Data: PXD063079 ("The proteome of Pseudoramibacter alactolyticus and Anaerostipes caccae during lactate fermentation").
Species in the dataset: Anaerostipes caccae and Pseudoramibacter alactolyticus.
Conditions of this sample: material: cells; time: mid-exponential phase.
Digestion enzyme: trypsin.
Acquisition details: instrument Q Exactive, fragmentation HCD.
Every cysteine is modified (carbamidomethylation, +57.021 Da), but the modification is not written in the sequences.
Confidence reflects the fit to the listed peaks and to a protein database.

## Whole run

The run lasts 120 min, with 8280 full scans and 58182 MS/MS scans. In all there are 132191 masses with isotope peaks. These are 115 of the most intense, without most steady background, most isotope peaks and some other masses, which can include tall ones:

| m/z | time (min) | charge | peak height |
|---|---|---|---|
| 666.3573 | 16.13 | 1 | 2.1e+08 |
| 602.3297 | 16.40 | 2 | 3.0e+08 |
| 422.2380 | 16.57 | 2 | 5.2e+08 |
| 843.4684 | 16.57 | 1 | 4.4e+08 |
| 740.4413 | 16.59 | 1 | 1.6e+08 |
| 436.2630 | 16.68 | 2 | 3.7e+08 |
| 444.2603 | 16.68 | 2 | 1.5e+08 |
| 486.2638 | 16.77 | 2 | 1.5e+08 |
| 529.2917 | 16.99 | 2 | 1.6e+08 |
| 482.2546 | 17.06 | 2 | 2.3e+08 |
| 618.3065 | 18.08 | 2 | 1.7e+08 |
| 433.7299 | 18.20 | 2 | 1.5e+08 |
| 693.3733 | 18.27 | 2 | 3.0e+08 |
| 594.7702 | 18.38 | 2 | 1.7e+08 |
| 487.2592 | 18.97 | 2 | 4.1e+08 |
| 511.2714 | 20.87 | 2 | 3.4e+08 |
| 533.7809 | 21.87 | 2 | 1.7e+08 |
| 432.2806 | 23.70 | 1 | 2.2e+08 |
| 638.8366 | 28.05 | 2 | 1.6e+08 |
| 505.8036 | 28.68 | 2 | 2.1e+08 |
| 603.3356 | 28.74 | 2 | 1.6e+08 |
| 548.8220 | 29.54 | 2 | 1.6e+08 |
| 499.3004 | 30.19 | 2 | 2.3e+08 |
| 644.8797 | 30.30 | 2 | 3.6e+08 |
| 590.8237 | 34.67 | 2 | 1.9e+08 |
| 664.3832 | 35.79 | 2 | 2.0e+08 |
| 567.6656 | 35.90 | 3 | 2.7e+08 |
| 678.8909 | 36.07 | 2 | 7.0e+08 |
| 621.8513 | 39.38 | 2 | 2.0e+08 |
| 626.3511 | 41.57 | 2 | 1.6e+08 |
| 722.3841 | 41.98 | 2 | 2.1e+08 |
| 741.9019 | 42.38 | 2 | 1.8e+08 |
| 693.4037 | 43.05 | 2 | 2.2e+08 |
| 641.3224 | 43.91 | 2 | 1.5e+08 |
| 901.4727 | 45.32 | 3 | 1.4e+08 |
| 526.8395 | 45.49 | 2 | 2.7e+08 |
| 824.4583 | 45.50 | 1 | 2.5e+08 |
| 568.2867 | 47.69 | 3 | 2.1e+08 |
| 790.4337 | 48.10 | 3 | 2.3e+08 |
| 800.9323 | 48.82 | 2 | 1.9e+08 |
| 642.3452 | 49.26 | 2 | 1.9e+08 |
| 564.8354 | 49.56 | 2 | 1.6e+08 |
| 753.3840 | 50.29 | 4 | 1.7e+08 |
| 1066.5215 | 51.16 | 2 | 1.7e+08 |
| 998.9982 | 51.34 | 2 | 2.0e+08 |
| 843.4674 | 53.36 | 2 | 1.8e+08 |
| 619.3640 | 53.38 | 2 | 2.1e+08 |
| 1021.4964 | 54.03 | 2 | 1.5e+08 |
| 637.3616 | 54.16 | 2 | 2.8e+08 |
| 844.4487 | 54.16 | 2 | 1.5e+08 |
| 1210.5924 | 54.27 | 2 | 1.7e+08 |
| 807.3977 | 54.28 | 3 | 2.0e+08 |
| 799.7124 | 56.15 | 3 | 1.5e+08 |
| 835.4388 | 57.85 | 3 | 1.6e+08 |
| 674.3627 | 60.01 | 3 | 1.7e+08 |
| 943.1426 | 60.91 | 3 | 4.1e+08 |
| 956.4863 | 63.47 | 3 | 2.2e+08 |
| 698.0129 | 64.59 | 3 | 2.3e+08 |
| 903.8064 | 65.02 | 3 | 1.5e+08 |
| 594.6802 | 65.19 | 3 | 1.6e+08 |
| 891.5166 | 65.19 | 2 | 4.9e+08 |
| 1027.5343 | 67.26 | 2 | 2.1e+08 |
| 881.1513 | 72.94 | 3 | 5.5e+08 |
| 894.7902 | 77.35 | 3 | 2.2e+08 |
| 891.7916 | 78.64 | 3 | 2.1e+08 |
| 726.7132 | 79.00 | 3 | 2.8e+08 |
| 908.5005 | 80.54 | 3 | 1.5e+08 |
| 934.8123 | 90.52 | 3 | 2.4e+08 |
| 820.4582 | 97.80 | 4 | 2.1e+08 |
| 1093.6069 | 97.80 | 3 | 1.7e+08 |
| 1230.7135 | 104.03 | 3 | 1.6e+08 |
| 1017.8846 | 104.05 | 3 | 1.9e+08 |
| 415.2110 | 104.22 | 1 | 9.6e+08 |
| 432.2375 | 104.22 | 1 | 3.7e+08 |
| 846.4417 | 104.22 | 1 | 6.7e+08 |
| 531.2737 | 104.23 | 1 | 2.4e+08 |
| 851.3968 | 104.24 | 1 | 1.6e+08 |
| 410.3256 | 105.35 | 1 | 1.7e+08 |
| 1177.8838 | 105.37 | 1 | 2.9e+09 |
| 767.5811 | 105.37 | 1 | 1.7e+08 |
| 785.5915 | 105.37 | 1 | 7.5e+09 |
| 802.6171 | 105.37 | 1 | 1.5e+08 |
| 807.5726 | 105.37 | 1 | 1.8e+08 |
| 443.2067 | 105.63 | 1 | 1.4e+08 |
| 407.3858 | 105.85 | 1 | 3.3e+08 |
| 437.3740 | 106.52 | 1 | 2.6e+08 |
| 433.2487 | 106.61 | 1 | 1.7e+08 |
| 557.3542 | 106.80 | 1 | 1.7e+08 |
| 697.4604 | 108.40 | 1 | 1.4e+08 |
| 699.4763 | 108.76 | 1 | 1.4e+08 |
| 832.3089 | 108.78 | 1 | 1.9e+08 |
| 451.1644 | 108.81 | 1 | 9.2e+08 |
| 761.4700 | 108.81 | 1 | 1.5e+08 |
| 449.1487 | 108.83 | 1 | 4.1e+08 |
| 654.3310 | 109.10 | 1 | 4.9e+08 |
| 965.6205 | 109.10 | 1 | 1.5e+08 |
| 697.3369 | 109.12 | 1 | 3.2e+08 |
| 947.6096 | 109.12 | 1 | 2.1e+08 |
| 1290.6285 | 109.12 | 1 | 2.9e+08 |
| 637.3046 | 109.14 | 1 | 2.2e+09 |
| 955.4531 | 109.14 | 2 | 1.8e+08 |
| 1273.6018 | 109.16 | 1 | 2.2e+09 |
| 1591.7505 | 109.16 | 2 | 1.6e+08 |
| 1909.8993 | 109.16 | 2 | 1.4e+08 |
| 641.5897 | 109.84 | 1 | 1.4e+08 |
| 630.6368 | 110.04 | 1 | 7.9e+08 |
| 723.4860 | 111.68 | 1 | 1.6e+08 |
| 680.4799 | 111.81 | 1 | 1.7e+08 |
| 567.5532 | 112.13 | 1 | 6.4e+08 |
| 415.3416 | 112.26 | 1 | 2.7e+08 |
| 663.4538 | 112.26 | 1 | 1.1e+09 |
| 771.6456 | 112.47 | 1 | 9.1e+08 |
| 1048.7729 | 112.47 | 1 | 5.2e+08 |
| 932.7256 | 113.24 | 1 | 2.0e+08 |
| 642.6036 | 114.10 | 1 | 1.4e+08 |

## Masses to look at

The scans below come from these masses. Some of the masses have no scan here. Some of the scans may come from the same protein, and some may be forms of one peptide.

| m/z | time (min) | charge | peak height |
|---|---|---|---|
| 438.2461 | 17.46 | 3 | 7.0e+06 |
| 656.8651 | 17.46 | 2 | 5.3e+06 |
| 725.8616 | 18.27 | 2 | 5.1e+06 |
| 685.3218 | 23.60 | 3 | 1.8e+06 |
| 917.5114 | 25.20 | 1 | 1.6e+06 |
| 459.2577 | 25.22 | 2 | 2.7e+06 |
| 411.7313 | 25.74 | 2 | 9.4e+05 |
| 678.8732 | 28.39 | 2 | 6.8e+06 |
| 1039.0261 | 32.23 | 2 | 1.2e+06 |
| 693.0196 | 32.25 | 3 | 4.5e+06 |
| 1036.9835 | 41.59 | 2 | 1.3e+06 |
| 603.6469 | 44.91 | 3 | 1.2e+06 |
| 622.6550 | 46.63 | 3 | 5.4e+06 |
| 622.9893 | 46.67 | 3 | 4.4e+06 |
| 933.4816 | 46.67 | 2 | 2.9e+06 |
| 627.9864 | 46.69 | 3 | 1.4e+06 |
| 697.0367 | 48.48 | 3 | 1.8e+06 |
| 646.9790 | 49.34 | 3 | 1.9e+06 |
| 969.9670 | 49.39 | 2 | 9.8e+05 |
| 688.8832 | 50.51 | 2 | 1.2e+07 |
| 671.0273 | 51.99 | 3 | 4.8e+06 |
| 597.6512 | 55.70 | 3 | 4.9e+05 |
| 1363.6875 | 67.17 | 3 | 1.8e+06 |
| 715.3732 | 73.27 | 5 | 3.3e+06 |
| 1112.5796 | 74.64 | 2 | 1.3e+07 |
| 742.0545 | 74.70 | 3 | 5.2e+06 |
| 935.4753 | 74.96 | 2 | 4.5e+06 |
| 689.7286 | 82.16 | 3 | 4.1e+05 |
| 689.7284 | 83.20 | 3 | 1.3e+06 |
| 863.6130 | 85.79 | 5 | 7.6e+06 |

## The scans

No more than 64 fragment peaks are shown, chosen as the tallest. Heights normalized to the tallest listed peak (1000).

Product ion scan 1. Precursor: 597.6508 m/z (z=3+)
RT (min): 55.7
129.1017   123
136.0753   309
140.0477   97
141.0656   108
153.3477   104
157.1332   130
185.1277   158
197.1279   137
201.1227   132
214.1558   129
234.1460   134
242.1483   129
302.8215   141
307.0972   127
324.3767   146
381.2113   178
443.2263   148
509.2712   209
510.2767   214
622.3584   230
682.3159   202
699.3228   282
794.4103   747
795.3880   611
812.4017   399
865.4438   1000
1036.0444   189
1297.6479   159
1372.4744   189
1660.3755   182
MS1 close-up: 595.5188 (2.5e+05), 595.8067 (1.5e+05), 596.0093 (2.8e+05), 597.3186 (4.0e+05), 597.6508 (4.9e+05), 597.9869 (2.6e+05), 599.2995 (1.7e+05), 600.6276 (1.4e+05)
Rank 1: QIEVDNLIAGDIGAFSK isolated at M+1 (99%)
Source protein: Elongation factor G (fusA, E6MJ20)
Interpreted peaks: 129.1017 (y(1)-H2O), 157.1332 (internal IA-CO), 185.1277 (internal IA), 214.1558 (a(2)), 234.1460 (y(2)), 242.1483 (b(2)), 381.2113 (y(3)), 509.2712 (y(5)), 510.2767 (y(5) iso1), 622.3584 (y(6)), 682.3159 (b(6)-NH3), 699.3228 (b(6)), 794.4103 (y(8)), 795.3880 (b(7)-NH3), 812.4017 (b(7)), 865.4438 (y(9))

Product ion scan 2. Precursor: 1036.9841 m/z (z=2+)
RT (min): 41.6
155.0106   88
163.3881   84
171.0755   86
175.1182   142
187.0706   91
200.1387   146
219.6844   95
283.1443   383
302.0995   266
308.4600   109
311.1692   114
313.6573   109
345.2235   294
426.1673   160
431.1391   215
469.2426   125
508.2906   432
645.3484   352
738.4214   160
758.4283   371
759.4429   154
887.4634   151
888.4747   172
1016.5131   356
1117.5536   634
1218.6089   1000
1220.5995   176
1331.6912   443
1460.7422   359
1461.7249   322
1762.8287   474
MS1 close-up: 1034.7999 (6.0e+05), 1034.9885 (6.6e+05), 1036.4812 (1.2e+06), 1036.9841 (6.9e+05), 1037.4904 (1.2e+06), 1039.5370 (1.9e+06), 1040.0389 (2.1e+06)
Rank 1: YFDGEELTTEEIHYGLR isolated at M+1 (99%)
Source protein: Elongation factor G (fusA, E6MJ20)
Interpreted peaks: 175.1182 (y(1)), 187.0706 (internal GE), 283.1443 (a(2)), 302.0995 (internal DGE), 345.2235 (y(3)), 426.1673 (b(3)), 431.1391 (internal DGEE), 508.2906 (y(4)), 645.3484 (y(5)), 758.4283 (y(6)), 887.4634 (y(7)), 888.4747 (y(7) iso1), 1016.5131 (y(8)), 1117.5536 (y(9)), 1218.6089 (y(10)), 1331.6912 (y(11)), 1460.7422 (y(12))

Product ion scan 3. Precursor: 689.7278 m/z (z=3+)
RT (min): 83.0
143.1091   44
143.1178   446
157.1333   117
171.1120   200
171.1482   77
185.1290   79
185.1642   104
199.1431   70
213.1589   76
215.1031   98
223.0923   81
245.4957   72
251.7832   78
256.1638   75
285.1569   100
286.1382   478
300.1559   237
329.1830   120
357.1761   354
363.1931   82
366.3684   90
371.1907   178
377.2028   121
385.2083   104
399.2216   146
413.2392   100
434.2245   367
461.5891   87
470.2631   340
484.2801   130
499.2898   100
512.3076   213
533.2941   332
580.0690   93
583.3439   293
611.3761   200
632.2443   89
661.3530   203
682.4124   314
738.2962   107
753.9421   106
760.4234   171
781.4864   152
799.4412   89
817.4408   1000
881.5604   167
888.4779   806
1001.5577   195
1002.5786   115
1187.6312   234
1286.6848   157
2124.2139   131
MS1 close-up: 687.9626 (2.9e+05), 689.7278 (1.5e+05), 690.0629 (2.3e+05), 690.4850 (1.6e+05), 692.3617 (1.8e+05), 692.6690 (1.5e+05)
Rank 1: AVDAIIVVVDALAGVQVGTEK (99%)
Source protein: Elongation factor G (fusA, E6MJ20)
Interpreted peaks: 143.1178 (a(2)), 157.1333 (internal AI-CO), 171.1120 (b(2)), 171.1482 (internal VV-CO), 185.1290 (internal AI), 185.1642 (internal IV-CO), 199.1431 (internal VV), 213.1589 (internal IV), 215.1031 (internal VD), 256.1638 (internal ALA), 285.1569 (internal GVQ), 286.1382 (b(3)), 300.1559 (internal DAI), 329.1830 (a(4)), 357.1761 (b(4)), 371.1907 (internal DALA), 377.2028 (y(3)), 385.2083 (internal VVDA), 399.2216 (internal VDAI), 413.2392 (internal DAII), 434.2245 (y(4)), 470.2631 (b(5)), 533.2941 (y(5)), 583.3439 (b(6)), 661.3530 (y(6)), 682.4124 (b(7)), 760.4234 (y(7)), 781.4864 (b(8)), 799.4412 (y(8)-H2O), 817.4408 (y(8)), 888.4779 (y(9)), 1001.5577 (y(10)), 1187.6312 (y(12)), 1286.6848 (y(13))

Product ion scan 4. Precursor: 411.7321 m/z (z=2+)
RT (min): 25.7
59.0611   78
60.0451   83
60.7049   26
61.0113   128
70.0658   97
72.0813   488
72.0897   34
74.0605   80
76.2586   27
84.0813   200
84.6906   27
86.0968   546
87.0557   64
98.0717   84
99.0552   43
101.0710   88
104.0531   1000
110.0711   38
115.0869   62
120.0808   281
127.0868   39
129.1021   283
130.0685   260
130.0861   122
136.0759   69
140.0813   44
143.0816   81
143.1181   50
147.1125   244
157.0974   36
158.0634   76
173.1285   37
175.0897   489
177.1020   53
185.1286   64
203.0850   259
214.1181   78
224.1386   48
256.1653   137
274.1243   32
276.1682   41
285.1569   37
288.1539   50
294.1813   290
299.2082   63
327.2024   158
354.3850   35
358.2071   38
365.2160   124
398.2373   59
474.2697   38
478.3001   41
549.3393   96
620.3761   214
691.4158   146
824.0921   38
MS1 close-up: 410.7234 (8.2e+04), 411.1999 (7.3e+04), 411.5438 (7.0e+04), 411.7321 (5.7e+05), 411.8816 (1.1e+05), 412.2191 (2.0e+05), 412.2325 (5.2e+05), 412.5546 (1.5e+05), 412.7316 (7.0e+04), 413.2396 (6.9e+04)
Rank 1: MAAALAFK (99%)
Source protein: Elongation factor G (fusA, E6MJ20)
Interpreted peaks: 84.0813 (Imm-K-NH3), 86.0968 (Imm-L/I), 104.0531 (Imm-M), 115.0869 (internal AA-CO), 120.0808 (Imm-F), 129.1021 (y(1)-H2O), 130.0861 (y(1)-NH3), 143.0816 (internal AA), 147.1125 (y(1)), 175.0897 (a(2)), 185.1286 (internal AL), 203.0850 (b(2)), 214.1181 (internal AAA), 256.1653 (internal AAL), 274.1243 (b(3)), 276.1682 (y(2)-H2O), 294.1813 (y(2)), 327.2024 (internal AAAL), 365.2160 (y(3)), 478.3001 (y(4)), 549.3393 (y(5)), 620.3761 (y(6)), 691.4158 (y(7))

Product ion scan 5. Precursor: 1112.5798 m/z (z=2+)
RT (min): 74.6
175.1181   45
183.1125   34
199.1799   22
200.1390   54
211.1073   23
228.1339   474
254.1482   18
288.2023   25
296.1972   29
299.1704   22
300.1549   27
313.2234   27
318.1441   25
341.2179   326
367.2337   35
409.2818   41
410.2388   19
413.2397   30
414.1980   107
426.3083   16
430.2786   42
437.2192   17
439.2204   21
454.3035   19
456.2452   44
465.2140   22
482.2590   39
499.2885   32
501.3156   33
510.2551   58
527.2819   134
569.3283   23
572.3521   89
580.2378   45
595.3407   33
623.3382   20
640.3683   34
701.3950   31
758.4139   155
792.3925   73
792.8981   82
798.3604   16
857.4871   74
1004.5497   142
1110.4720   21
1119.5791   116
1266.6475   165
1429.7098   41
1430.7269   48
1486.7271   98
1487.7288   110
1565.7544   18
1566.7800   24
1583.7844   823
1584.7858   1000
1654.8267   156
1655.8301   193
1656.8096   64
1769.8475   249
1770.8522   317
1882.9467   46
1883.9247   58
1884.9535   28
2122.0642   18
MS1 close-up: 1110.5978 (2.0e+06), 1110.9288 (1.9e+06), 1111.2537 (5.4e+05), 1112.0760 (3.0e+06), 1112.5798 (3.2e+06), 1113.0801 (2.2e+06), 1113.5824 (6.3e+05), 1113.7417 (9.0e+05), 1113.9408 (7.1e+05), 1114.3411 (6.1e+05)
Rank 1: INLIDAPGYFDFVGEAAAALR isolated at M+1 (99%)
Source protein: Elongation factor G (fusA, E6MJ20)
Interpreted peaks: 175.1181 (y(1)), 200.1390 (a(2)), 211.1073 (b(2)-NH3), 228.1339 (b(2)), 288.2023 (y(2)), 300.1549 (internal IDA), 313.2234 (a(3)), 318.1441 (internal PGY), 341.2179 (b(3)), 413.2397 (internal LIDA), 426.3083 (a(4)), 430.2786 (y(4)), 454.3035 (b(4)), 456.2452 (internal NLID), 465.2140 (internal PGYF), 501.3156 (y(5)), 569.3283 (b(5)), 572.3521 (y(6)), 580.2378 (internal PGYFD), 623.3382 (b(6)-NH3), 640.3683 (b(6)), 701.3950 (y(7)), 758.4139 (y(8)), 792.3925 (y(15) 2+), 792.8981 (y(15) 2+ iso1), 857.4871 (y(9)), 1004.5497 (y(10)), 1119.5791 (y(11)), 1266.6475 (y(12)), 1429.7098 (y(13)), 1486.7271 (y(14)), 1487.7288 (y(14) iso1), 1565.7544 (y(15)-H2O), 1583.7844 (y(15)), 1584.7858 (y(15) iso1), 1654.8267 (y(16)), 1655.8301 (y(16) iso1), 1769.8475 (y(17)), 1770.8522 (y(17) iso1), 1882.9467 (y(18))

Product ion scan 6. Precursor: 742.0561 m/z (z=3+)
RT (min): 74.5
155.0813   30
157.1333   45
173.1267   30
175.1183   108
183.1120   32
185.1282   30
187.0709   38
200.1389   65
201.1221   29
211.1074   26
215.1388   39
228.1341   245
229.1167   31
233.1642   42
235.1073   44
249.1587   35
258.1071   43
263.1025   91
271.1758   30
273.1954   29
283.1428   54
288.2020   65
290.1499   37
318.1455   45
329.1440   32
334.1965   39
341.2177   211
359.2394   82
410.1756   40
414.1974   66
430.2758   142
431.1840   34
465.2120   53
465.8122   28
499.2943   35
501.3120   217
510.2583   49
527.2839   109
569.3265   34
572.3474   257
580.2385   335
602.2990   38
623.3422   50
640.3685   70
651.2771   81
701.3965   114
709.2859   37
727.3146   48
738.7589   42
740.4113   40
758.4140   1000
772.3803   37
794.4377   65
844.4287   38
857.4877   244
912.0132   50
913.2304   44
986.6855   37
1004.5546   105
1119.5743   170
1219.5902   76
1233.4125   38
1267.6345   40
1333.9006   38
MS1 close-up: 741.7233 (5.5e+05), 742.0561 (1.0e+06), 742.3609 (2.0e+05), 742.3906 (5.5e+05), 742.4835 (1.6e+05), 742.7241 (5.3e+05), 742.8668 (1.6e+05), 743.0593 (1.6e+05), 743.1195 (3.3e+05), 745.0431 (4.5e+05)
Rank 1: INLIDAPGYFDFVGEAAAALR isolated at M+1 (99%)
Source protein: Elongation factor G (fusA, E6MJ20)
Interpreted peaks: 155.0813 (internal PG), 157.1333 (internal AL-CO), 175.1183 (y(1)), 185.1282 (internal AL), 187.0709 (internal DA), 200.1389 (a(2)), 201.1221 (internal ID-CO), 211.1074 (b(2)-NH3), 228.1341 (b(2)), 229.1167 (internal ID), 235.1073 (internal FD-CO), 258.1071 (internal GEA), 263.1025 (internal FD), 271.1758 (y(2)-NH3), 288.2020 (y(2)), 318.1455 (internal PGY), 329.1440 (internal GEAA), 341.2177 (b(3)), 359.2394 (y(3)), 430.2758 (y(4)), 465.2120 (internal PGYF), 501.3120 (y(5)), 569.3265 (b(5)), 572.3474 (y(6)), 580.2385 (internal PGYFD), 623.3422 (b(6)-NH3), 640.3685 (b(6)), 701.3965 (y(7)), 758.4140 (y(8)), 794.4377 (b(8)), 857.4877 (y(9)), 1004.5546 (y(10)), 1119.5743 (y(11)), 1219.5902 (b(11))

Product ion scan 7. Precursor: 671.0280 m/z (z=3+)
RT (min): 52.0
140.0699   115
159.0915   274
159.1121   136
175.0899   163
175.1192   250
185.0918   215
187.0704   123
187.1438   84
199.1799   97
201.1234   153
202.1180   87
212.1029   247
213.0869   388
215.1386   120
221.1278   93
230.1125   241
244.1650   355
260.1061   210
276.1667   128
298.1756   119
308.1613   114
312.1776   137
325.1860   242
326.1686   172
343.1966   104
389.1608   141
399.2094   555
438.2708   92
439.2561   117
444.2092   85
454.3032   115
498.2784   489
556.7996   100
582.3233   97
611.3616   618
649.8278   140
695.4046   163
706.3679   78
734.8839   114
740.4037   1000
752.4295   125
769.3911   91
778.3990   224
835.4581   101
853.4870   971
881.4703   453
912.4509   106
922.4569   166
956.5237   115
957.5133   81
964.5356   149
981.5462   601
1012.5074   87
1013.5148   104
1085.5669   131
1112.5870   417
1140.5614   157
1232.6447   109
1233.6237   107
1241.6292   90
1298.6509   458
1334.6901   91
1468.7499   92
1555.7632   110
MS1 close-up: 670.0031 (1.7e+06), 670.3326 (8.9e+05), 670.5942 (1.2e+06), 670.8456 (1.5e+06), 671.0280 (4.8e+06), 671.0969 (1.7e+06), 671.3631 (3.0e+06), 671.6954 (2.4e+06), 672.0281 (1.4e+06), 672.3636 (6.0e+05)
Rank 1: QTIISGLGEMQLEIVSHR (99%)
Source protein: Elongation factor G (fusA, E6MJ20)
Interpreted peaks: 175.1192 (y(1)), 187.0704 (internal GE), 187.1438 (internal TI-CO), 201.1234 (internal IS), 202.1180 (a(2)), 212.1029 (b(2)-H2O), 213.0869 (b(2)-NH3), 215.1386 (internal TI), 230.1125 (b(2)), 260.1061 (internal MQ), 312.1776 (y(2)), 325.1860 (b(3)-H2O), 326.1686 (b(3)-NH3), 343.1966 (b(3)), 399.2094 (y(3)), 438.2708 (b(4)-H2O), 439.2561 (b(4)-NH3), 498.2784 (y(4)), 556.7996 (y(9) 2+), 582.3233 (b(6)-H2O), 611.3616 (y(5)), 649.8278 (y(11) 2+), 695.4046 (b(7)-H2O), 706.3679 (y(12) 2+), 734.8839 (y(13) 2+), 740.4037 (y(6)), 752.4295 (b(8)-H2O), 769.3911 (y(14)-H2O 2+), 778.3990 (y(14) 2+), 853.4870 (y(7)), 881.4703 (b(9)-H2O), 981.5462 (y(8)), 1012.5074 (b(10)-H2O), 1013.5148 (b(10)-H2O iso1), 1112.5870 (y(9)), 1140.5614 (b(11)-H2O), 1241.6292 (y(10)), 1298.6509 (y(11)), 1468.7499 (y(13))

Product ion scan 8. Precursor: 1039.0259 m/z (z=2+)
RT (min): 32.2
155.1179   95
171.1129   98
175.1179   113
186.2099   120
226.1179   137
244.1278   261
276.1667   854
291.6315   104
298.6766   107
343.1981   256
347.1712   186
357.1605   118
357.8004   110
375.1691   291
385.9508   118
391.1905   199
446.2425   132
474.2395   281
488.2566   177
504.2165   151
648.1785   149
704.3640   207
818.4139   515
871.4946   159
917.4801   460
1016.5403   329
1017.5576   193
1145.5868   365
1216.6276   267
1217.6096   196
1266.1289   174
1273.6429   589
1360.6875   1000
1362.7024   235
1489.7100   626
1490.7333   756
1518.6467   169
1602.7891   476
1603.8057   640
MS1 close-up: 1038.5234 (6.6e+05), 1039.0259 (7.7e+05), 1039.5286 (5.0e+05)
Rank 1: VMSGVLESGAEVVNANKDTR isolated at M+1 (99%)
Source protein: Elongation factor G (fusA, E6MJ20)
Interpreted peaks: 175.1179 (y(1)), 244.1278 (internal KD), 276.1667 (y(2)), 347.1712 (a(4)), 357.1605 (b(4)-H2O), 375.1691 (b(4)), 391.1905 (y(3)), 446.2425 (a(5)), 474.2395 (b(5)), 704.3640 (y(6)), 818.4139 (y(7)), 917.4801 (y(8)), 1016.5403 (y(9)), 1145.5868 (y(10)), 1216.6276 (y(11)), 1273.6429 (y(12)), 1360.6875 (y(13)), 1489.7100 (y(14)), 1602.7891 (y(15)), 1603.8057 (y(15) iso1)

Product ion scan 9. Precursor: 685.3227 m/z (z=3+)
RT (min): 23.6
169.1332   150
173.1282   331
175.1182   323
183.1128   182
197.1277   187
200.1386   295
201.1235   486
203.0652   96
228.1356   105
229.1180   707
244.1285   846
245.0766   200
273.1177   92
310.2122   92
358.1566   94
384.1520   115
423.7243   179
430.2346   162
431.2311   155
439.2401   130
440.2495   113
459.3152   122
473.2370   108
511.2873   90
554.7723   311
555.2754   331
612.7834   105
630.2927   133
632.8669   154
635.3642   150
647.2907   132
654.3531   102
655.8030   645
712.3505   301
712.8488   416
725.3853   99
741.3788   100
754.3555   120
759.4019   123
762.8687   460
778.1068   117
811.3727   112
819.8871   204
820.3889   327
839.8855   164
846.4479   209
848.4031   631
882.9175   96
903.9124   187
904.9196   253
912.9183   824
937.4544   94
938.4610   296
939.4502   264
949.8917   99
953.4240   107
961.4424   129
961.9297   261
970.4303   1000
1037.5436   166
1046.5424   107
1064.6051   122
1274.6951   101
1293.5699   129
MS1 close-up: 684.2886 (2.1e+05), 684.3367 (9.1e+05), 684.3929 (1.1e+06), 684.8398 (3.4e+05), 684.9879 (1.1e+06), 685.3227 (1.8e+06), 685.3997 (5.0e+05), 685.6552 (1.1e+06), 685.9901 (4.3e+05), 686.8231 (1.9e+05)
Rank 1: IDEGNTLSDFDEEEKRR isolated at M+1 (99%)
Source protein: Elongation factor G (fusA, E6MJ20)
Interpreted peaks: 175.1182 (y(1)), 201.1235 (a(2)), 203.0652 (internal SD), 229.1180 (b(2)), 245.0766 (internal DE), 273.1177 (internal GNT), 358.1566 (b(3)), 423.7243 (y(6) 2+), 459.3152 (y(3)), 554.7723 (y(8) 2+), 555.2754 (y(8) 2+ iso1), 647.2907 (y(10)-NH3 2+), 655.8030 (y(10) 2+), 712.3505 (y(11) 2+), 712.8488 (y(11) 2+ iso1), 754.3555 (y(12)-NH3 2+), 762.8687 (y(12) 2+), 811.3727 (y(13)-NH3 2+), 819.8871 (y(13) 2+), 820.3889 (y(13) 2+ iso1), 839.8855 (y(14)-NH3 2+), 846.4479 (y(6)), 848.4031 (y(14) 2+), 903.9124 (y(15)-H2O 2+), 912.9183 (y(15) 2+), 961.4424 (y(16)-H2O 2+), 961.9297 (y(16)-NH3 2+), 970.4303 (y(16) 2+), 1293.5699 (y(10)-NH3)

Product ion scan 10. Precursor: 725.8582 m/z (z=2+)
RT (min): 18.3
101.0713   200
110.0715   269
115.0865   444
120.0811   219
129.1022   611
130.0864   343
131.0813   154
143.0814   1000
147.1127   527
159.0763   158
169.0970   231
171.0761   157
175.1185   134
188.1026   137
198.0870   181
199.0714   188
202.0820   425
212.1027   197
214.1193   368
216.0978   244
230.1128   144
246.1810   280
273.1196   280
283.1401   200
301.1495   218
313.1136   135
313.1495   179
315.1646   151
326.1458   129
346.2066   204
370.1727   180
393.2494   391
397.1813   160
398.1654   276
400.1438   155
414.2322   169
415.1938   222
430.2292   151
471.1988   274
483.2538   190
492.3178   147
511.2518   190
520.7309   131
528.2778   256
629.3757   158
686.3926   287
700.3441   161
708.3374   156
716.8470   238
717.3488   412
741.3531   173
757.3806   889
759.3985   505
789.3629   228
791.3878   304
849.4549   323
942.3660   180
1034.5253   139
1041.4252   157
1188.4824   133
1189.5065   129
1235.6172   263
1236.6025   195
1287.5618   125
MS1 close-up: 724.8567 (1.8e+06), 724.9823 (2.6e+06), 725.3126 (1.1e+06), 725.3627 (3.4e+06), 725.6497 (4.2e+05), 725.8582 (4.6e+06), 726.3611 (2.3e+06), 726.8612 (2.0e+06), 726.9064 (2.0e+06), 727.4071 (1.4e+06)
Rank 1: QSGGSGQYGHVFVK (99%)
Source protein: Elongation factor G (fusA, E6MJ20)
Interpreted peaks: 101.0713 (a(1)), 110.0715 (Imm-H), 120.0811 (Imm-F), 129.1022 (y(1)-H2O), 130.0864 (y(1)-NH3), 147.1127 (y(1)), 188.1026 (a(2)), 198.0870 (b(2)-H2O), 199.0714 (b(2)-NH3), 202.0820 (internal SGG), 216.0978 (b(2)), 246.1810 (y(2)), 273.1196 (b(3)), 313.1136 (b(4)-NH3), 393.2494 (y(3)), 400.1438 (b(5)-NH3), 471.1988 (b(10)-H2O 2+), 492.3178 (y(4)), 520.7309 (b(11)-H2O 2+), 629.3757 (y(5)), 686.3926 (y(6)), 716.8470 (p-H2O 2+), 717.3488 (p-NH3 2+), 849.4549 (y(7)), 942.3660 (b(10)-NH3), 1235.6172 (y(12))

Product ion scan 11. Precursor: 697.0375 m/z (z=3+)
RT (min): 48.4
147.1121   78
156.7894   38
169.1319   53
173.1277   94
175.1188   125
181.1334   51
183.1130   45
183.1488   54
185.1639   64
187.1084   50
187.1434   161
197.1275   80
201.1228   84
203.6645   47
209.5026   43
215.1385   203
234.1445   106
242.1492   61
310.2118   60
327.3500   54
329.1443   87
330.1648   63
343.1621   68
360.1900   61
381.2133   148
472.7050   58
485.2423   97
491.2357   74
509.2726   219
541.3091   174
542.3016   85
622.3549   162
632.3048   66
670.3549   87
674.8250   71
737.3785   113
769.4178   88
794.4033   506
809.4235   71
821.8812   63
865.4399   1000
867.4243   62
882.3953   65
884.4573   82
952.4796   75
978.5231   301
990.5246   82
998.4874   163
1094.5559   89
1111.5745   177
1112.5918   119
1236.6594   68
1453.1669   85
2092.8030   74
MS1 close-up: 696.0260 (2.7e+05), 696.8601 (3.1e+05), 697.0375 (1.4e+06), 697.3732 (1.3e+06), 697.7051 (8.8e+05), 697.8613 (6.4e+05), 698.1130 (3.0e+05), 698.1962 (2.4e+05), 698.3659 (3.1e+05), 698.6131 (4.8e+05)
Rank 1: GNKQIEVDNLIAGDIGAFSK (99%)
Source protein: Elongation factor G (fusA, E6MJ20)
Interpreted peaks: 147.1121 (y(1)), 234.1445 (y(2)), 242.1492 (internal QI), 329.1443 (internal VDN), 343.1621 (internal DNL), 360.1900 (y(7)-H2O 2+), 381.2133 (y(3)), 491.2357 (b(9)-NH3 2+), 509.2726 (y(5)), 541.3091 (b(5)), 622.3549 (y(6)), 670.3549 (b(6)), 737.3785 (y(7)), 769.4178 (b(7)), 794.4033 (y(8)), 865.4399 (y(9)), 867.4243 (b(8)-NH3), 978.5231 (y(10)), 998.4874 (b(9)), 1094.5559 (b(10)-NH3), 1111.5745 (b(10))

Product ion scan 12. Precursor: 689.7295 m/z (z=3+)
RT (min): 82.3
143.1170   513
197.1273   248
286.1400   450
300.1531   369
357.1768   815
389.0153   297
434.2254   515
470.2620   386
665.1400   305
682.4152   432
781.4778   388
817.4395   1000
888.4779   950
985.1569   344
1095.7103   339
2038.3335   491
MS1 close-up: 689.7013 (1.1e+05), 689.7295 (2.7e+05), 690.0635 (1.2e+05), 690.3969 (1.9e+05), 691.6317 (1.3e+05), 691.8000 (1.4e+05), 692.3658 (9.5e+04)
Same precursor as scan 3. Shared peaks include scan 3's b(3), b(4), b(5), b(7), b(8), y(4), y(8) and y(9).
Rank 1: AVDAIIVVVDALAGVQVGTEK (90%)
Source protein: Elongation factor G (fusA, E6MJ20)
Interpreted peaks: 143.1170 (a(2)), 286.1400 (b(3)), 300.1531 (internal DAI), 357.1768 (b(4)), 434.2254 (y(4)), 470.2620 (b(5)), 682.4152 (b(7)), 781.4778 (b(8)), 817.4395 (y(8)), 888.4779 (y(9))

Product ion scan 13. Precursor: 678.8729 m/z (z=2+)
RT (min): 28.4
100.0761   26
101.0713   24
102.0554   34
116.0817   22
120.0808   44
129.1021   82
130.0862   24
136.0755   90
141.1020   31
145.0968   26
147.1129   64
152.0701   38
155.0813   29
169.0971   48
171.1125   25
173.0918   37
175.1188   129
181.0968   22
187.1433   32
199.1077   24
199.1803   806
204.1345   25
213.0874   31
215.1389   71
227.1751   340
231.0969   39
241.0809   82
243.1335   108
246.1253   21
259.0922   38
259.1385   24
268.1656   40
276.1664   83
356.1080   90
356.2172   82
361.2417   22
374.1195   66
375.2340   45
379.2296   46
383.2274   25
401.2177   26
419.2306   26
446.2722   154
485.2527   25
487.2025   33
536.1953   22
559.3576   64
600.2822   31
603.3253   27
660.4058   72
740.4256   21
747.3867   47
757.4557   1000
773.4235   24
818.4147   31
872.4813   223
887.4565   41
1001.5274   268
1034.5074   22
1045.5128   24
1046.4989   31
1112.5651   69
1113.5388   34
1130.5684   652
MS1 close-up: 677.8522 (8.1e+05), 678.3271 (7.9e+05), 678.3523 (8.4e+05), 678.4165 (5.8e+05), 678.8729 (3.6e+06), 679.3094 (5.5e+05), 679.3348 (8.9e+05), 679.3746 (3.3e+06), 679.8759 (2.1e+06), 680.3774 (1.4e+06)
Rank 1: LIEEDPTIAVTR (99%)
Source protein: Elongation factor G (fusA, E6MJ20)
Interpreted peaks: 102.0554 (Imm-E), 171.1125 (internal AV), 175.1188 (y(1)), 181.0968 (internal PT-H2O), 187.1433 (internal TI-CO), 199.1077 (internal PT), 199.1803 (a(2)), 213.0874 (internal DP), 215.1389 (internal TI), 227.1751 (b(2)), 231.0969 (internal EE-CO), 241.0809 (internal EE-H2O), 243.1335 (internal IE), 259.0922 (internal EE), 259.1385 (y(2)-NH3), 276.1664 (y(2)), 356.1080 (internal EED-H2O), 356.2172 (b(3)), 374.1195 (internal EED), 375.2340 (y(3)), 379.2296 (y(7) 2+), 383.2274 (internal PTIA), 446.2722 (y(4)), 487.2025 (internal IEED), 559.3576 (y(5)), 600.2822 (b(5)), 660.4058 (y(6)), 740.4256 (y(7)-NH3), 757.4557 (y(7)), 872.4813 (y(8)), 1001.5274 (y(9)), 1112.5651 (y(10)-H2O), 1113.5388 (y(10)-NH3), 1130.5684 (y(10))

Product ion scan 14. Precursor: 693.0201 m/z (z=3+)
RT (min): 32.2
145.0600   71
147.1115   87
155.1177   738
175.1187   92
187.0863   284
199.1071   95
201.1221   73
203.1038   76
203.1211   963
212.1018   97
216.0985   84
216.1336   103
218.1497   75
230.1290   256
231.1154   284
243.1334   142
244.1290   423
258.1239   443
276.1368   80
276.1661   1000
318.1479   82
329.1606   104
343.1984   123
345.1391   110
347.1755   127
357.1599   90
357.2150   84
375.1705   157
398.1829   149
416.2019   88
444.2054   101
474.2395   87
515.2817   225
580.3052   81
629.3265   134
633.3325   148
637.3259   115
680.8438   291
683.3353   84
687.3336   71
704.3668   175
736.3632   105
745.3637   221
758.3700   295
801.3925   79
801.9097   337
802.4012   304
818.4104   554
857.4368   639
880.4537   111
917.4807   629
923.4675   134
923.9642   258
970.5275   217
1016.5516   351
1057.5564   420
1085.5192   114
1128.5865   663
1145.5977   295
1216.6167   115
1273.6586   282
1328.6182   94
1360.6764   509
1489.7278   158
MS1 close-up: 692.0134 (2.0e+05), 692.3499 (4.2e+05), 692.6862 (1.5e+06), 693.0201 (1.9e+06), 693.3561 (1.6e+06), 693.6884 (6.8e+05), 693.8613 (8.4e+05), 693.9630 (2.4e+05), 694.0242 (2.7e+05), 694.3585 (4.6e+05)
Rank 1: VMSGVLESGAEVVNANKDTR isolated at M+1 (99%)
Source protein: Elongation factor G (fusA, E6MJ20)
Interpreted peaks: 145.0600 (internal SG), 175.1187 (y(1)), 203.1211 (a(2)), 216.0985 (internal SGA), 216.1336 (internal KD-CO), 231.1154 (b(2)), 243.1334 (internal LE), 244.1290 (internal KD), 276.1661 (y(2)), 318.1479 (b(3)), 345.1391 (internal ESGA), 347.1755 (a(4)), 357.1599 (b(4)-H2O), 357.2150 (internal SGVL), 375.1705 (b(4)), 474.2395 (b(5)), 633.3325 (y(5)), 637.3259 (y(12) 2+), 680.8438 (y(13) 2+), 687.3336 (y(6)-NH3), 704.3668 (y(6)), 736.3632 (y(14)-H2O 2+), 745.3637 (y(14) 2+), 801.3925 (y(7)-NH3), 801.9097 (y(15) 2+), 802.4012 (y(7)-NH3 iso1), 818.4104 (y(7)), 917.4807 (y(8)), 923.4675 (y(18) 2+), 923.9642 (y(18) 2+ iso1), 1016.5516 (y(9)), 1145.5977 (y(10)), 1216.6167 (y(11)), 1273.6586 (y(12)), 1360.6764 (y(13)), 1489.7278 (y(14))

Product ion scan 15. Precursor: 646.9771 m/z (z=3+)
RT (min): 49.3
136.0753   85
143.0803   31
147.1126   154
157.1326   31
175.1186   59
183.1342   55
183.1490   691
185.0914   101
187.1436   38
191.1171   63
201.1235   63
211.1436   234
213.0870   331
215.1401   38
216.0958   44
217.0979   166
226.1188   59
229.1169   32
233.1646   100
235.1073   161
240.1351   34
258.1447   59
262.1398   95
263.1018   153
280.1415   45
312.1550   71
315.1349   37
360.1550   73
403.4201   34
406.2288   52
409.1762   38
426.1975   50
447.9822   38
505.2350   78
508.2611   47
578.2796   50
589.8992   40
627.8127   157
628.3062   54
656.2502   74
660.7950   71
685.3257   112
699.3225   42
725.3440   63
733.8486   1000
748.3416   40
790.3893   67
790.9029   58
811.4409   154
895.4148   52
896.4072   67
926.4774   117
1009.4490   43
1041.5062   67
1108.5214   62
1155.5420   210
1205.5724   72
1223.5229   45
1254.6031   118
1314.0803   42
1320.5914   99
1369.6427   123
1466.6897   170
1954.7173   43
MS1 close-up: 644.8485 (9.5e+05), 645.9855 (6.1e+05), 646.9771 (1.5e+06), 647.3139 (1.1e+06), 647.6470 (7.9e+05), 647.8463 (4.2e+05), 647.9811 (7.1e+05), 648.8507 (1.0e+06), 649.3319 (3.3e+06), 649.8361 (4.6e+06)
Rank 1: FDPLPDVNDDFRFVDK (99%)
Source protein: Elongation factor G (fusA, E6MJ20)
Interpreted peaks: 147.1126 (y(1)), 183.1490 (internal PL-CO), 185.0914 (internal DP-CO), 211.1436 (internal PL), 213.0870 (internal DP), 235.1073 (a(2)), 262.1398 (y(2)), 263.1018 (b(2)), 312.1550 (internal PDV), 360.1550 (b(3)), 406.2288 (y(6) 2+), 426.1975 (internal PDVN), 578.2796 (y(9) 2+), 627.8127 (y(10) 2+), 656.2502 (internal PDVNDD), 685.3257 (b(6)), 725.3440 (y(12)-NH3 2+), 733.8486 (y(12) 2+), 790.3893 (y(13) 2+), 811.4409 (y(6)), 926.4774 (y(7)), 1041.5062 (y(8)), 1155.5420 (y(9)), 1254.6031 (y(10)), 1369.6427 (y(11)), 1466.6897 (y(12))

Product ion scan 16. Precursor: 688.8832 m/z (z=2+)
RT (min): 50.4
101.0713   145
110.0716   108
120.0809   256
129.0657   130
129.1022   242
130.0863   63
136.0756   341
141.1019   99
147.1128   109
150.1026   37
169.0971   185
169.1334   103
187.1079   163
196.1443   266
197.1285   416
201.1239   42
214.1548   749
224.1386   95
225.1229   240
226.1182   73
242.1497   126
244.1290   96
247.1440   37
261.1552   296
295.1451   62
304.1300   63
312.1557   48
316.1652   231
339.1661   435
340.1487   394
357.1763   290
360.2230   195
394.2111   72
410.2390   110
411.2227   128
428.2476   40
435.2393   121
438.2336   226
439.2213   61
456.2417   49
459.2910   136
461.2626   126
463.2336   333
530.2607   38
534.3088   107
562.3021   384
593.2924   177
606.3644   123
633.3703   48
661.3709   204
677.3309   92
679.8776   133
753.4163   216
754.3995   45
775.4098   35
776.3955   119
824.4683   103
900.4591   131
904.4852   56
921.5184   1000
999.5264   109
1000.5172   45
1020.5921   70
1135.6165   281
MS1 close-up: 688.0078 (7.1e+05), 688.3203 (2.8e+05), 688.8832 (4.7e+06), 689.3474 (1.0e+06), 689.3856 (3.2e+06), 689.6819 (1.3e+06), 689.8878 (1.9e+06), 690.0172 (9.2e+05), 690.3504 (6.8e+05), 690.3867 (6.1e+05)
Rank 1: QIDVPAFFVVNK (99%)
Source protein: Elongation factor G (fusA, E6MJ20)
Interpreted peaks: 101.0713 (a(1)), 120.0809 (Imm-F), 129.1022 (y(1)-H2O), 130.0863 (y(1)-NH3), 141.1019 (internal PA-CO), 147.1128 (y(1)), 169.0971 (internal PA), 169.1334 (internal VP-CO), 197.1285 (internal VP), 214.1548 (a(2)), 224.1386 (b(2)-H2O), 225.1229 (b(2)-NH3), 242.1497 (b(2)), 244.1290 (y(2)-NH3), 247.1440 (internal FV), 261.1552 (y(2)), 295.1451 (internal FF), 312.1557 (internal DVP), 316.1652 (internal PAF), 339.1661 (b(3)-H2O), 340.1487 (b(3)-NH3), 357.1763 (b(3)), 360.2230 (y(3)), 394.2111 (internal FFV), 428.2476 (a(4)), 438.2336 (b(4)-H2O), 439.2213 (b(4)-NH3), 456.2417 (b(4)), 459.2910 (y(4)), 461.2626 (y(8) 2+), 463.2336 (internal PAFF), 562.3021 (internal PAFFV), 606.3644 (y(5)), 661.3709 (internal PAFFVV), 679.8776 (p-H2O 2+), 824.4683 (y(7)), 900.4591 (b(8)-H2O), 904.4852 (y(8)-NH3), 921.5184 (y(8)), 999.5264 (b(9)-H2O), 1000.5172 (b(9)-NH3), 1020.5921 (y(9)), 1135.6165 (y(10))

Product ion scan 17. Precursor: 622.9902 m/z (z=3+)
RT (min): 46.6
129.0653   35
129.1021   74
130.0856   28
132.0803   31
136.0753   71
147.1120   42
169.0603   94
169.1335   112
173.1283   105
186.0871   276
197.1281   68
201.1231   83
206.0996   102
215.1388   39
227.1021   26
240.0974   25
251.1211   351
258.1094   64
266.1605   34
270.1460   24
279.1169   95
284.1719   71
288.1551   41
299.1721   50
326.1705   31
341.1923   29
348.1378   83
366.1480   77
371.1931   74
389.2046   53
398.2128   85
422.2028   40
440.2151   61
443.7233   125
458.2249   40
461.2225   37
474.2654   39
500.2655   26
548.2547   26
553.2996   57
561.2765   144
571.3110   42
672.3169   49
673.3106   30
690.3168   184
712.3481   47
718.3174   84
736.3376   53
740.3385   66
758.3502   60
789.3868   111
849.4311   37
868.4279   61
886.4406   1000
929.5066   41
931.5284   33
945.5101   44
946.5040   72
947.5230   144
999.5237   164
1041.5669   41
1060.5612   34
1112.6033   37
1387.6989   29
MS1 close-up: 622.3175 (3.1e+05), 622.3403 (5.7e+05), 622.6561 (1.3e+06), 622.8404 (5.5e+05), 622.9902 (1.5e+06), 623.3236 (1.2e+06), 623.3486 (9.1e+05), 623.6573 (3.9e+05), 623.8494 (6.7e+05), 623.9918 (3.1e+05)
Rank 1: MFSISSTIIPVEYGGHK isolated at M+1 (99%)
Source protein: Elongation factor G (fusA, E6MJ20)
Interpreted peaks: 129.1021 (y(1)-H2O), 130.0856 (y(1)-NH3), 136.0753 (Imm-Y), 147.1120 (y(1)), 169.1335 (internal PV-CO), 173.1283 (internal SI-CO), 197.1281 (internal PV), 201.1231 (internal SI), 215.1388 (internal TI), 251.1211 (a(2)), 266.1605 (y(2)-H2O), 270.1460 (internal SIS-H2O), 279.1169 (b(2)), 284.1719 (y(2)), 288.1551 (internal SIS), 326.1705 (internal PVE), 341.1923 (y(3)), 348.1378 (b(3)-H2O), 366.1480 (b(3)), 389.2046 (internal ISST), 398.2128 (y(4)), 443.7233 (y(8) 2+), 461.2225 (b(4)-H2O), 500.2655 (y(9) 2+), 548.2547 (b(5)-H2O), 561.2765 (y(5)), 672.3169 (y(6)-H2O), 690.3168 (y(6)), 736.3376 (b(7)-H2O), 789.3868 (y(7)), 868.4279 (y(8)-H2O), 886.4406 (y(8)), 999.5237 (y(9)), 1112.6033 (y(10))

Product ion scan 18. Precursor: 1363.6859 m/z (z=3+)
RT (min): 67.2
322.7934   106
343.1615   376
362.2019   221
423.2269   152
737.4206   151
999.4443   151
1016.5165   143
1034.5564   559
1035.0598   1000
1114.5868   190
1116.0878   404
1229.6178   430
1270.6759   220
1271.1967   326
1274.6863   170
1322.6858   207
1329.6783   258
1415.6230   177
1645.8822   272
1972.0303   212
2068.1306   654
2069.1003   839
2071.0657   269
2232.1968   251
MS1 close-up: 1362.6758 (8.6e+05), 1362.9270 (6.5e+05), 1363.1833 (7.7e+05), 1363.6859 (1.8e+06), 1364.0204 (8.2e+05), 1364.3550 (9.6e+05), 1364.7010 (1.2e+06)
Rank 1: LNDVSTGDTLCDAANPIVYPPIDFPKPVISMAIEATNK isolated at M+2 (45%); else LNDVSTGDTLCDAAN[Deamidated]PIVYPPIDFPKPVISMAIEATNK isolated at M+1 (10%)
The 1 Da shift has two readings: isotope or deamidation.
Source protein: Elongation factor G (fusA, E6MJ20), if the peptide is right
Interpreted peaks (top candidate): 343.1615 (b(3)), 362.2019 (y(3)), 999.4443 (b(10)-NH3), 1034.5564 (y(19) 2+), 1035.0598 (y(19) 2+ iso1), 1116.0878 (y(20) 2+), 1270.6759 (y(23) 2+), 1415.6230 (b(14)-H2O), 1645.8822 (y(15)), 2068.1306 (y(19))

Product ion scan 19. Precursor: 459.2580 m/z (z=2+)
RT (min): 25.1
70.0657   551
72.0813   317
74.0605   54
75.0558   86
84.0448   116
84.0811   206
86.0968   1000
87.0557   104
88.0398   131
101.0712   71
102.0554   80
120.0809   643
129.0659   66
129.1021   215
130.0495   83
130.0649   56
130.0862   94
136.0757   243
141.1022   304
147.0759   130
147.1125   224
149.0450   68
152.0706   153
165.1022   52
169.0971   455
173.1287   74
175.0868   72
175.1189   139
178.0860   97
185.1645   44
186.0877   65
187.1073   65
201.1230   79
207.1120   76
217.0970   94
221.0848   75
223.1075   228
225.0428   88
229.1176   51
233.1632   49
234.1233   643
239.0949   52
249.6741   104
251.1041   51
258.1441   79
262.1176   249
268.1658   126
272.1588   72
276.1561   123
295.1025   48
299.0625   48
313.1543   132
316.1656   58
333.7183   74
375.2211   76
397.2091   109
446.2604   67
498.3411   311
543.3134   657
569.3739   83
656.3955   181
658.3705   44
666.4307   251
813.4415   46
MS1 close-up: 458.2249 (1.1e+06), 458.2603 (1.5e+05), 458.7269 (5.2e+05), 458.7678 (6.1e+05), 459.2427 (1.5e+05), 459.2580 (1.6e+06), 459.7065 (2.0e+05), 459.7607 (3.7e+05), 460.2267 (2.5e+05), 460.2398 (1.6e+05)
Rank 1: NFIPAVEK (95%)
Source protein: Elongation factor G (fusA, E6MJ20)
Interpreted peaks: 70.0657 (Imm-P), 72.0813 (Imm-V), 84.0448 (Imm-E-H2O), 84.0811 (Imm-K-NH3), 86.0968 (Imm-L/I), 87.0557 (a(1)), 102.0554 (Imm-E), 120.0809 (Imm-F), 129.1021 (y(1)-H2O), 130.0862 (y(1)-NH3), 141.1022 (internal PA-CO), 147.1125 (y(1)), 169.0971 (internal PA), 201.1230 (internal VE-CO), 229.1176 (internal VE), 234.1233 (a(2)), 258.1441 (y(2)-H2O), 262.1176 (b(2)), 268.1658 (internal PAV), 272.1588 (y(5) 2+), 276.1561 (y(2)), 375.2211 (y(3)), 397.2091 (internal PAVE), 446.2604 (y(4)), 543.3134 (y(5)), 656.3955 (y(6))

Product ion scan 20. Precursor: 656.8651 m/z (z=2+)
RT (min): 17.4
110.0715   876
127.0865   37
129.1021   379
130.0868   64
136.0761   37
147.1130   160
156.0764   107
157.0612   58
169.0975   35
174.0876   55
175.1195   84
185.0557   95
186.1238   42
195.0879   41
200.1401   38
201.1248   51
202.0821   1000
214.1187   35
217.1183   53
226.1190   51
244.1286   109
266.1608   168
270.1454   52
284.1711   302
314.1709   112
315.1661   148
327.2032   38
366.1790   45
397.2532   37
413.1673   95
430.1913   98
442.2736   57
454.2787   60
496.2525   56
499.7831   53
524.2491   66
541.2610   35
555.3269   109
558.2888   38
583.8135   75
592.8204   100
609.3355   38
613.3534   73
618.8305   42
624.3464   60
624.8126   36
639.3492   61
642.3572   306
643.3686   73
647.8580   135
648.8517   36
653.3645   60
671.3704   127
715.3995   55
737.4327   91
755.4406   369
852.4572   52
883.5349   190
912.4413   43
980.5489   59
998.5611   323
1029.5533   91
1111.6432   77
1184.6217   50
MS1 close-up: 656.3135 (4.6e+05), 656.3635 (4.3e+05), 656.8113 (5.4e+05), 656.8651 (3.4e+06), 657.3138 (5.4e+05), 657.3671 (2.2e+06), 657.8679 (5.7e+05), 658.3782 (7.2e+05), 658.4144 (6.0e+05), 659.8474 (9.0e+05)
Rank 1: SNIDKLSTGLHK (99%)
Source protein: Elongation factor G (fusA, E6MJ20)
Interpreted peaks: 110.0715 (Imm-H), 129.1021 (y(1)-H2O), 130.0868 (y(1)-NH3), 147.1130 (y(1)), 174.0876 (a(2)), 185.0557 (b(2)-NH3), 201.1248 (internal LS), 202.0821 (b(2)), 244.1286 (internal DK), 266.1608 (y(2)-H2O), 284.1711 (y(2)), 315.1661 (b(3)), 397.2532 (y(3)), 413.1673 (b(4)-NH3), 430.1913 (b(4)), 442.2736 (y(8) 2+), 454.2787 (y(4)), 499.7831 (y(9) 2+), 541.2610 (b(5)-NH3), 555.3269 (y(5)), 558.2888 (b(5)), 583.8135 (b(11) 2+), 613.3534 (y(11) 2+), 624.3464 (y(6)-H2O), 642.3572 (y(6)), 647.8580 (p-H2O 2+), 653.3645 (b(6)-H2O), 671.3704 (b(6)), 737.4327 (y(7)-H2O), 755.4406 (y(7)), 883.5349 (y(8)), 980.5489 (y(9)-H2O), 998.5611 (y(9)), 1029.5533 (b(10)), 1111.6432 (y(10))

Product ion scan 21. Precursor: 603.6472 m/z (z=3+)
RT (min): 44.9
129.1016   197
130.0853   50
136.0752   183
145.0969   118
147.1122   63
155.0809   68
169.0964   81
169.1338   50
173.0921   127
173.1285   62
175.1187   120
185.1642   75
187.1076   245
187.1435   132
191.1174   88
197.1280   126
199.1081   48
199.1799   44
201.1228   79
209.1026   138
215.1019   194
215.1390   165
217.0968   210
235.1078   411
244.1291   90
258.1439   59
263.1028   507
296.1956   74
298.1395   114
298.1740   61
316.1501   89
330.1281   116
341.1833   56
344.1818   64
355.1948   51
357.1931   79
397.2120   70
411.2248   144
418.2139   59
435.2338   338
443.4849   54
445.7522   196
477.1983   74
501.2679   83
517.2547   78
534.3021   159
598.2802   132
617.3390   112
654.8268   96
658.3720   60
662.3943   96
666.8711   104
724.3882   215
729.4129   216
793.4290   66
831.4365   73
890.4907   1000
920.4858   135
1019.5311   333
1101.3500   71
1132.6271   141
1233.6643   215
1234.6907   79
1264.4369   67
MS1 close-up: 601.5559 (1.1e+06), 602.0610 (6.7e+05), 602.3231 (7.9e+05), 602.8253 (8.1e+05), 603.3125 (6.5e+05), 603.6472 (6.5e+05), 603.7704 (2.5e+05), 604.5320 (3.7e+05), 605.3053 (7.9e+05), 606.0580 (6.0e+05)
Rank 1: FDVDVTLEPMKVPYR (99%)
Source protein: Elongation factor G (fusA, E6MJ20)
Interpreted peaks: 136.0752 (Imm-Y), 169.1338 (internal VP-CO), 173.1285 (internal VT-CO), 175.1187 (y(1)), 187.1076 (internal DV-CO), 187.1435 (internal TL-CO), 197.1280 (internal VP), 201.1228 (internal VT), 215.1019 (internal DV), 215.1390 (internal TL), 235.1078 (a(2)), 263.1028 (b(2)), 298.1395 (internal DVT-H2O), 316.1501 (internal DVT), 330.1281 (internal DVD), 344.1818 (internal TLE), 357.1931 (internal PMK), 418.2139 (y(3)-NH3), 435.2338 (y(3)), 445.7522 (y(7) 2+), 477.1983 (b(4)), 501.2679 (y(8)-H2O 2+), 534.3021 (y(4)), 617.3390 (y(10) 2+), 662.3943 (y(5)), 666.8711 (y(11) 2+), 724.3882 (y(12) 2+), 793.4290 (y(6)), 831.4365 (y(14) 2+), 890.4907 (y(7)), 1019.5311 (y(8)), 1132.6271 (y(9)), 1233.6643 (y(10))

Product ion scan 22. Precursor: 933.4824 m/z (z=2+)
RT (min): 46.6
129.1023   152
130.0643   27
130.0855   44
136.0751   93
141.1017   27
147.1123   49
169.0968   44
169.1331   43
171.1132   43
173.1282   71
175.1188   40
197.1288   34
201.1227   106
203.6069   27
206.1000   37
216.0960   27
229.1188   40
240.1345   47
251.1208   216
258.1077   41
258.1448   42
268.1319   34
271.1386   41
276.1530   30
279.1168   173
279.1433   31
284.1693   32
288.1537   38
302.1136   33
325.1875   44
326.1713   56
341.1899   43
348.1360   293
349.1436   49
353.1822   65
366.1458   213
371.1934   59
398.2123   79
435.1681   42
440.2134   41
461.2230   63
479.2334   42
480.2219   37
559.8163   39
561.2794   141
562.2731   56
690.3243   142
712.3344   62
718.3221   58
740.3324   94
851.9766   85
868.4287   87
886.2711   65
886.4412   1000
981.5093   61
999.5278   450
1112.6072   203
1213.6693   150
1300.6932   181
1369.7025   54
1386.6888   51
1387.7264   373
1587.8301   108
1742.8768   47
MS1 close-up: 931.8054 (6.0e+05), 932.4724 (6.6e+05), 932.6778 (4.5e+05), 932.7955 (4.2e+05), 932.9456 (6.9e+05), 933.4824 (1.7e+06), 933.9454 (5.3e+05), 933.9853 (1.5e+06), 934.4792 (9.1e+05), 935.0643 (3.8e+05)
Rank 1: MFSISSTIIPVEYGGHK (99%)
Source protein: Elongation factor G (fusA, E6MJ20)
Interpreted peaks: 129.1023 (y(1)-H2O), 130.0855 (y(1)-NH3), 136.0751 (Imm-Y), 147.1123 (y(1)), 169.1331 (internal PV-CO), 173.1282 (internal SI-CO), 197.1288 (internal PV), 201.1227 (internal SI), 229.1188 (internal VE), 251.1208 (a(2)), 279.1168 (b(2)), 284.1693 (y(2)), 288.1537 (internal SIS), 326.1713 (internal PVE), 341.1899 (y(3)), 348.1360 (b(3)-H2O), 366.1458 (b(3)), 398.2123 (y(4)), 461.2230 (b(4)-H2O), 479.2334 (b(4)), 561.2794 (y(5)), 690.3243 (y(6)), 868.4287 (y(8)-H2O), 886.4412 (y(8)), 981.5093 (y(9)-H2O), 999.5278 (y(9)), 1112.6072 (y(10)), 1213.6693 (y(11)), 1300.6932 (y(12)), 1369.7025 (y(13)-H2O), 1387.7264 (y(13)), 1587.8301 (y(15))

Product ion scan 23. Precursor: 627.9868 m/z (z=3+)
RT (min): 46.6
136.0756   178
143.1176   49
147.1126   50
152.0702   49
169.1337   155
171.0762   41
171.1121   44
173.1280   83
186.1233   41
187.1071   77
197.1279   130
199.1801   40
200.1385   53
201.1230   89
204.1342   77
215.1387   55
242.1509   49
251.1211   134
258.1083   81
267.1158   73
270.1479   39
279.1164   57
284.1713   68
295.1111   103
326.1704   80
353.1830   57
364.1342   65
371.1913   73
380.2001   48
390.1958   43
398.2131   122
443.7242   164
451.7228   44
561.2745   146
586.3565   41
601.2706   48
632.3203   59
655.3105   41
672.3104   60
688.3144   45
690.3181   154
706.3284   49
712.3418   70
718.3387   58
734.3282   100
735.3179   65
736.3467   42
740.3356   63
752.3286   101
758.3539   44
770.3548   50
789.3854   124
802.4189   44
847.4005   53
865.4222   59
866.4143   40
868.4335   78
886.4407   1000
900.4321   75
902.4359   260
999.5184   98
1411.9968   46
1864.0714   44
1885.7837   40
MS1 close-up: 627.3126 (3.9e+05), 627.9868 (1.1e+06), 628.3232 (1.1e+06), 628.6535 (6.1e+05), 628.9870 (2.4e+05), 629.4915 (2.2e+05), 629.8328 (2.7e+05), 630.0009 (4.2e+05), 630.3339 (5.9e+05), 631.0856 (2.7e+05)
Relative to scan 22, the neutral mass is about 15.99 Da heavier. Recurring here: that scan's y(1), y(2), y(4), y(5), y(6), y(8) and y(9). Moved by the same mass: scan 22's b(2) to 295.1111.
Rank 1: M[Oxidation]FSISSTIIPVEYGGHK (99%)
Source protein: Elongation factor G (fusA, E6MJ20)
Interpreted peaks: 136.0756 (Imm-Y), 147.1126 (y(1)), 169.1337 (internal PV-CO), 173.1280 (internal SI-CO), 197.1279 (internal PV), 201.1230 (internal SI), 215.1387 (internal TI), 267.1158 (a(2)), 284.1713 (y(2)), 295.1111 (b(2)), 326.1704 (internal PVE), 364.1342 (b(3)-H2O), 398.2131 (y(4)), 443.7242 (y(8) 2+), 561.2745 (y(5)), 672.3104 (y(6)-H2O), 690.3181 (y(6)), 752.3286 (b(7)-H2O), 789.3854 (y(7)), 865.4222 (b(8)-H2O), 886.4407 (y(8)), 999.5184 (y(9))

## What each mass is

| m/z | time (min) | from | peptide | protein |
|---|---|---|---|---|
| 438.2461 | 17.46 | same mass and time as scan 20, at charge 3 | SNIDKLSTGLHK | fusA |
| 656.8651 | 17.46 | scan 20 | SNIDKLSTGLHK | fusA |
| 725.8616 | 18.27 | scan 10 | QSGGSGQYGHVFVK | fusA |
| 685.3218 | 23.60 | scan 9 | IDEGNTLSDFDEEEKRR isolated at M+1 | fusA |
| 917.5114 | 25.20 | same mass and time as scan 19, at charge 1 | NFIPAVEK | fusA |
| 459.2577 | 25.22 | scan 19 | NFIPAVEK | fusA |
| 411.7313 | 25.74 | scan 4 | MAAALAFK | fusA |
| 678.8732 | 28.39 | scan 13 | LIEEDPTIAVTR | fusA |
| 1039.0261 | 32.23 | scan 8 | VMSGVLESGAEVVNANKDTR isolated at M+1 | fusA |
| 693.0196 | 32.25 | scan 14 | VMSGVLESGAEVVNANKDTR isolated at M+1 | fusA |
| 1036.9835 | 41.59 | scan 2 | YFDGEELTTEEIHYGLR isolated at M+1 | fusA |
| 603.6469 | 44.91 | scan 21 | FDVDVTLEPMKVPYR | fusA |
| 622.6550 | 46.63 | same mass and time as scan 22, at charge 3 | MFSISSTIIPVEYGGHK | fusA |
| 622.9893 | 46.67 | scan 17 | MFSISSTIIPVEYGGHK isolated at M+1 | fusA |
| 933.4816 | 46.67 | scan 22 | MFSISSTIIPVEYGGHK | fusA |
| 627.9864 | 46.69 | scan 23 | M[Oxidation]FSISSTIIPVEYGGHK | fusA |
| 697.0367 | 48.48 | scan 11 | GNKQIEVDNLIAGDIGAFSK | fusA |
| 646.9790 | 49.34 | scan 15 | FDPLPDVNDDFRFVDK | fusA |
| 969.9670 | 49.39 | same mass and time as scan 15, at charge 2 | FDPLPDVNDDFRFVDK | fusA |
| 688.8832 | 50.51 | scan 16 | QIDVPAFFVVNK | fusA |
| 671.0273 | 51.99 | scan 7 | QTIISGLGEMQLEIVSHR | fusA |
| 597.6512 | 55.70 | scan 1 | QIEVDNLIAGDIGAFSK isolated at M+1 | fusA |
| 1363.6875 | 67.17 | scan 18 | LNDVSTGDTLCDAANPIVYPPIDFPKPVISMAIEATNK isolated at M+2 (only a guess) | fusA, if the peptide is right |
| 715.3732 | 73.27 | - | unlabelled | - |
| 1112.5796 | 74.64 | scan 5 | INLIDAPGYFDFVGEAAAALR isolated at M+1 | fusA |
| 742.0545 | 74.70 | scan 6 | INLIDAPGYFDFVGEAAAALR isolated at M+1 | fusA |
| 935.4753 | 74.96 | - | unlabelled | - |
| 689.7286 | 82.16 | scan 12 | AVDAIIVVVDALAGVQVGTEK | fusA |
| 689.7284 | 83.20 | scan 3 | AVDAIIVVVDALAGVQVGTEK | fusA |
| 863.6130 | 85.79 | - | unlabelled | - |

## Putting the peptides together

- Scans 1, 2, 3, 4, 5, 6, 7, 8, 9, 10, 11, 12, 13, 14, 15, 16, 17, 19, 20, 21, 22 and 23: 17 peptides of Elongation factor G (fusA, E6MJ20). These scans cover residues 42-117, 124-135, 225-241, 325-344, 355-374, 413-436, 442-459, 464-478, 494-523, 532-539 and 579-586 of its 704 residues. Scan 18 may belong here too.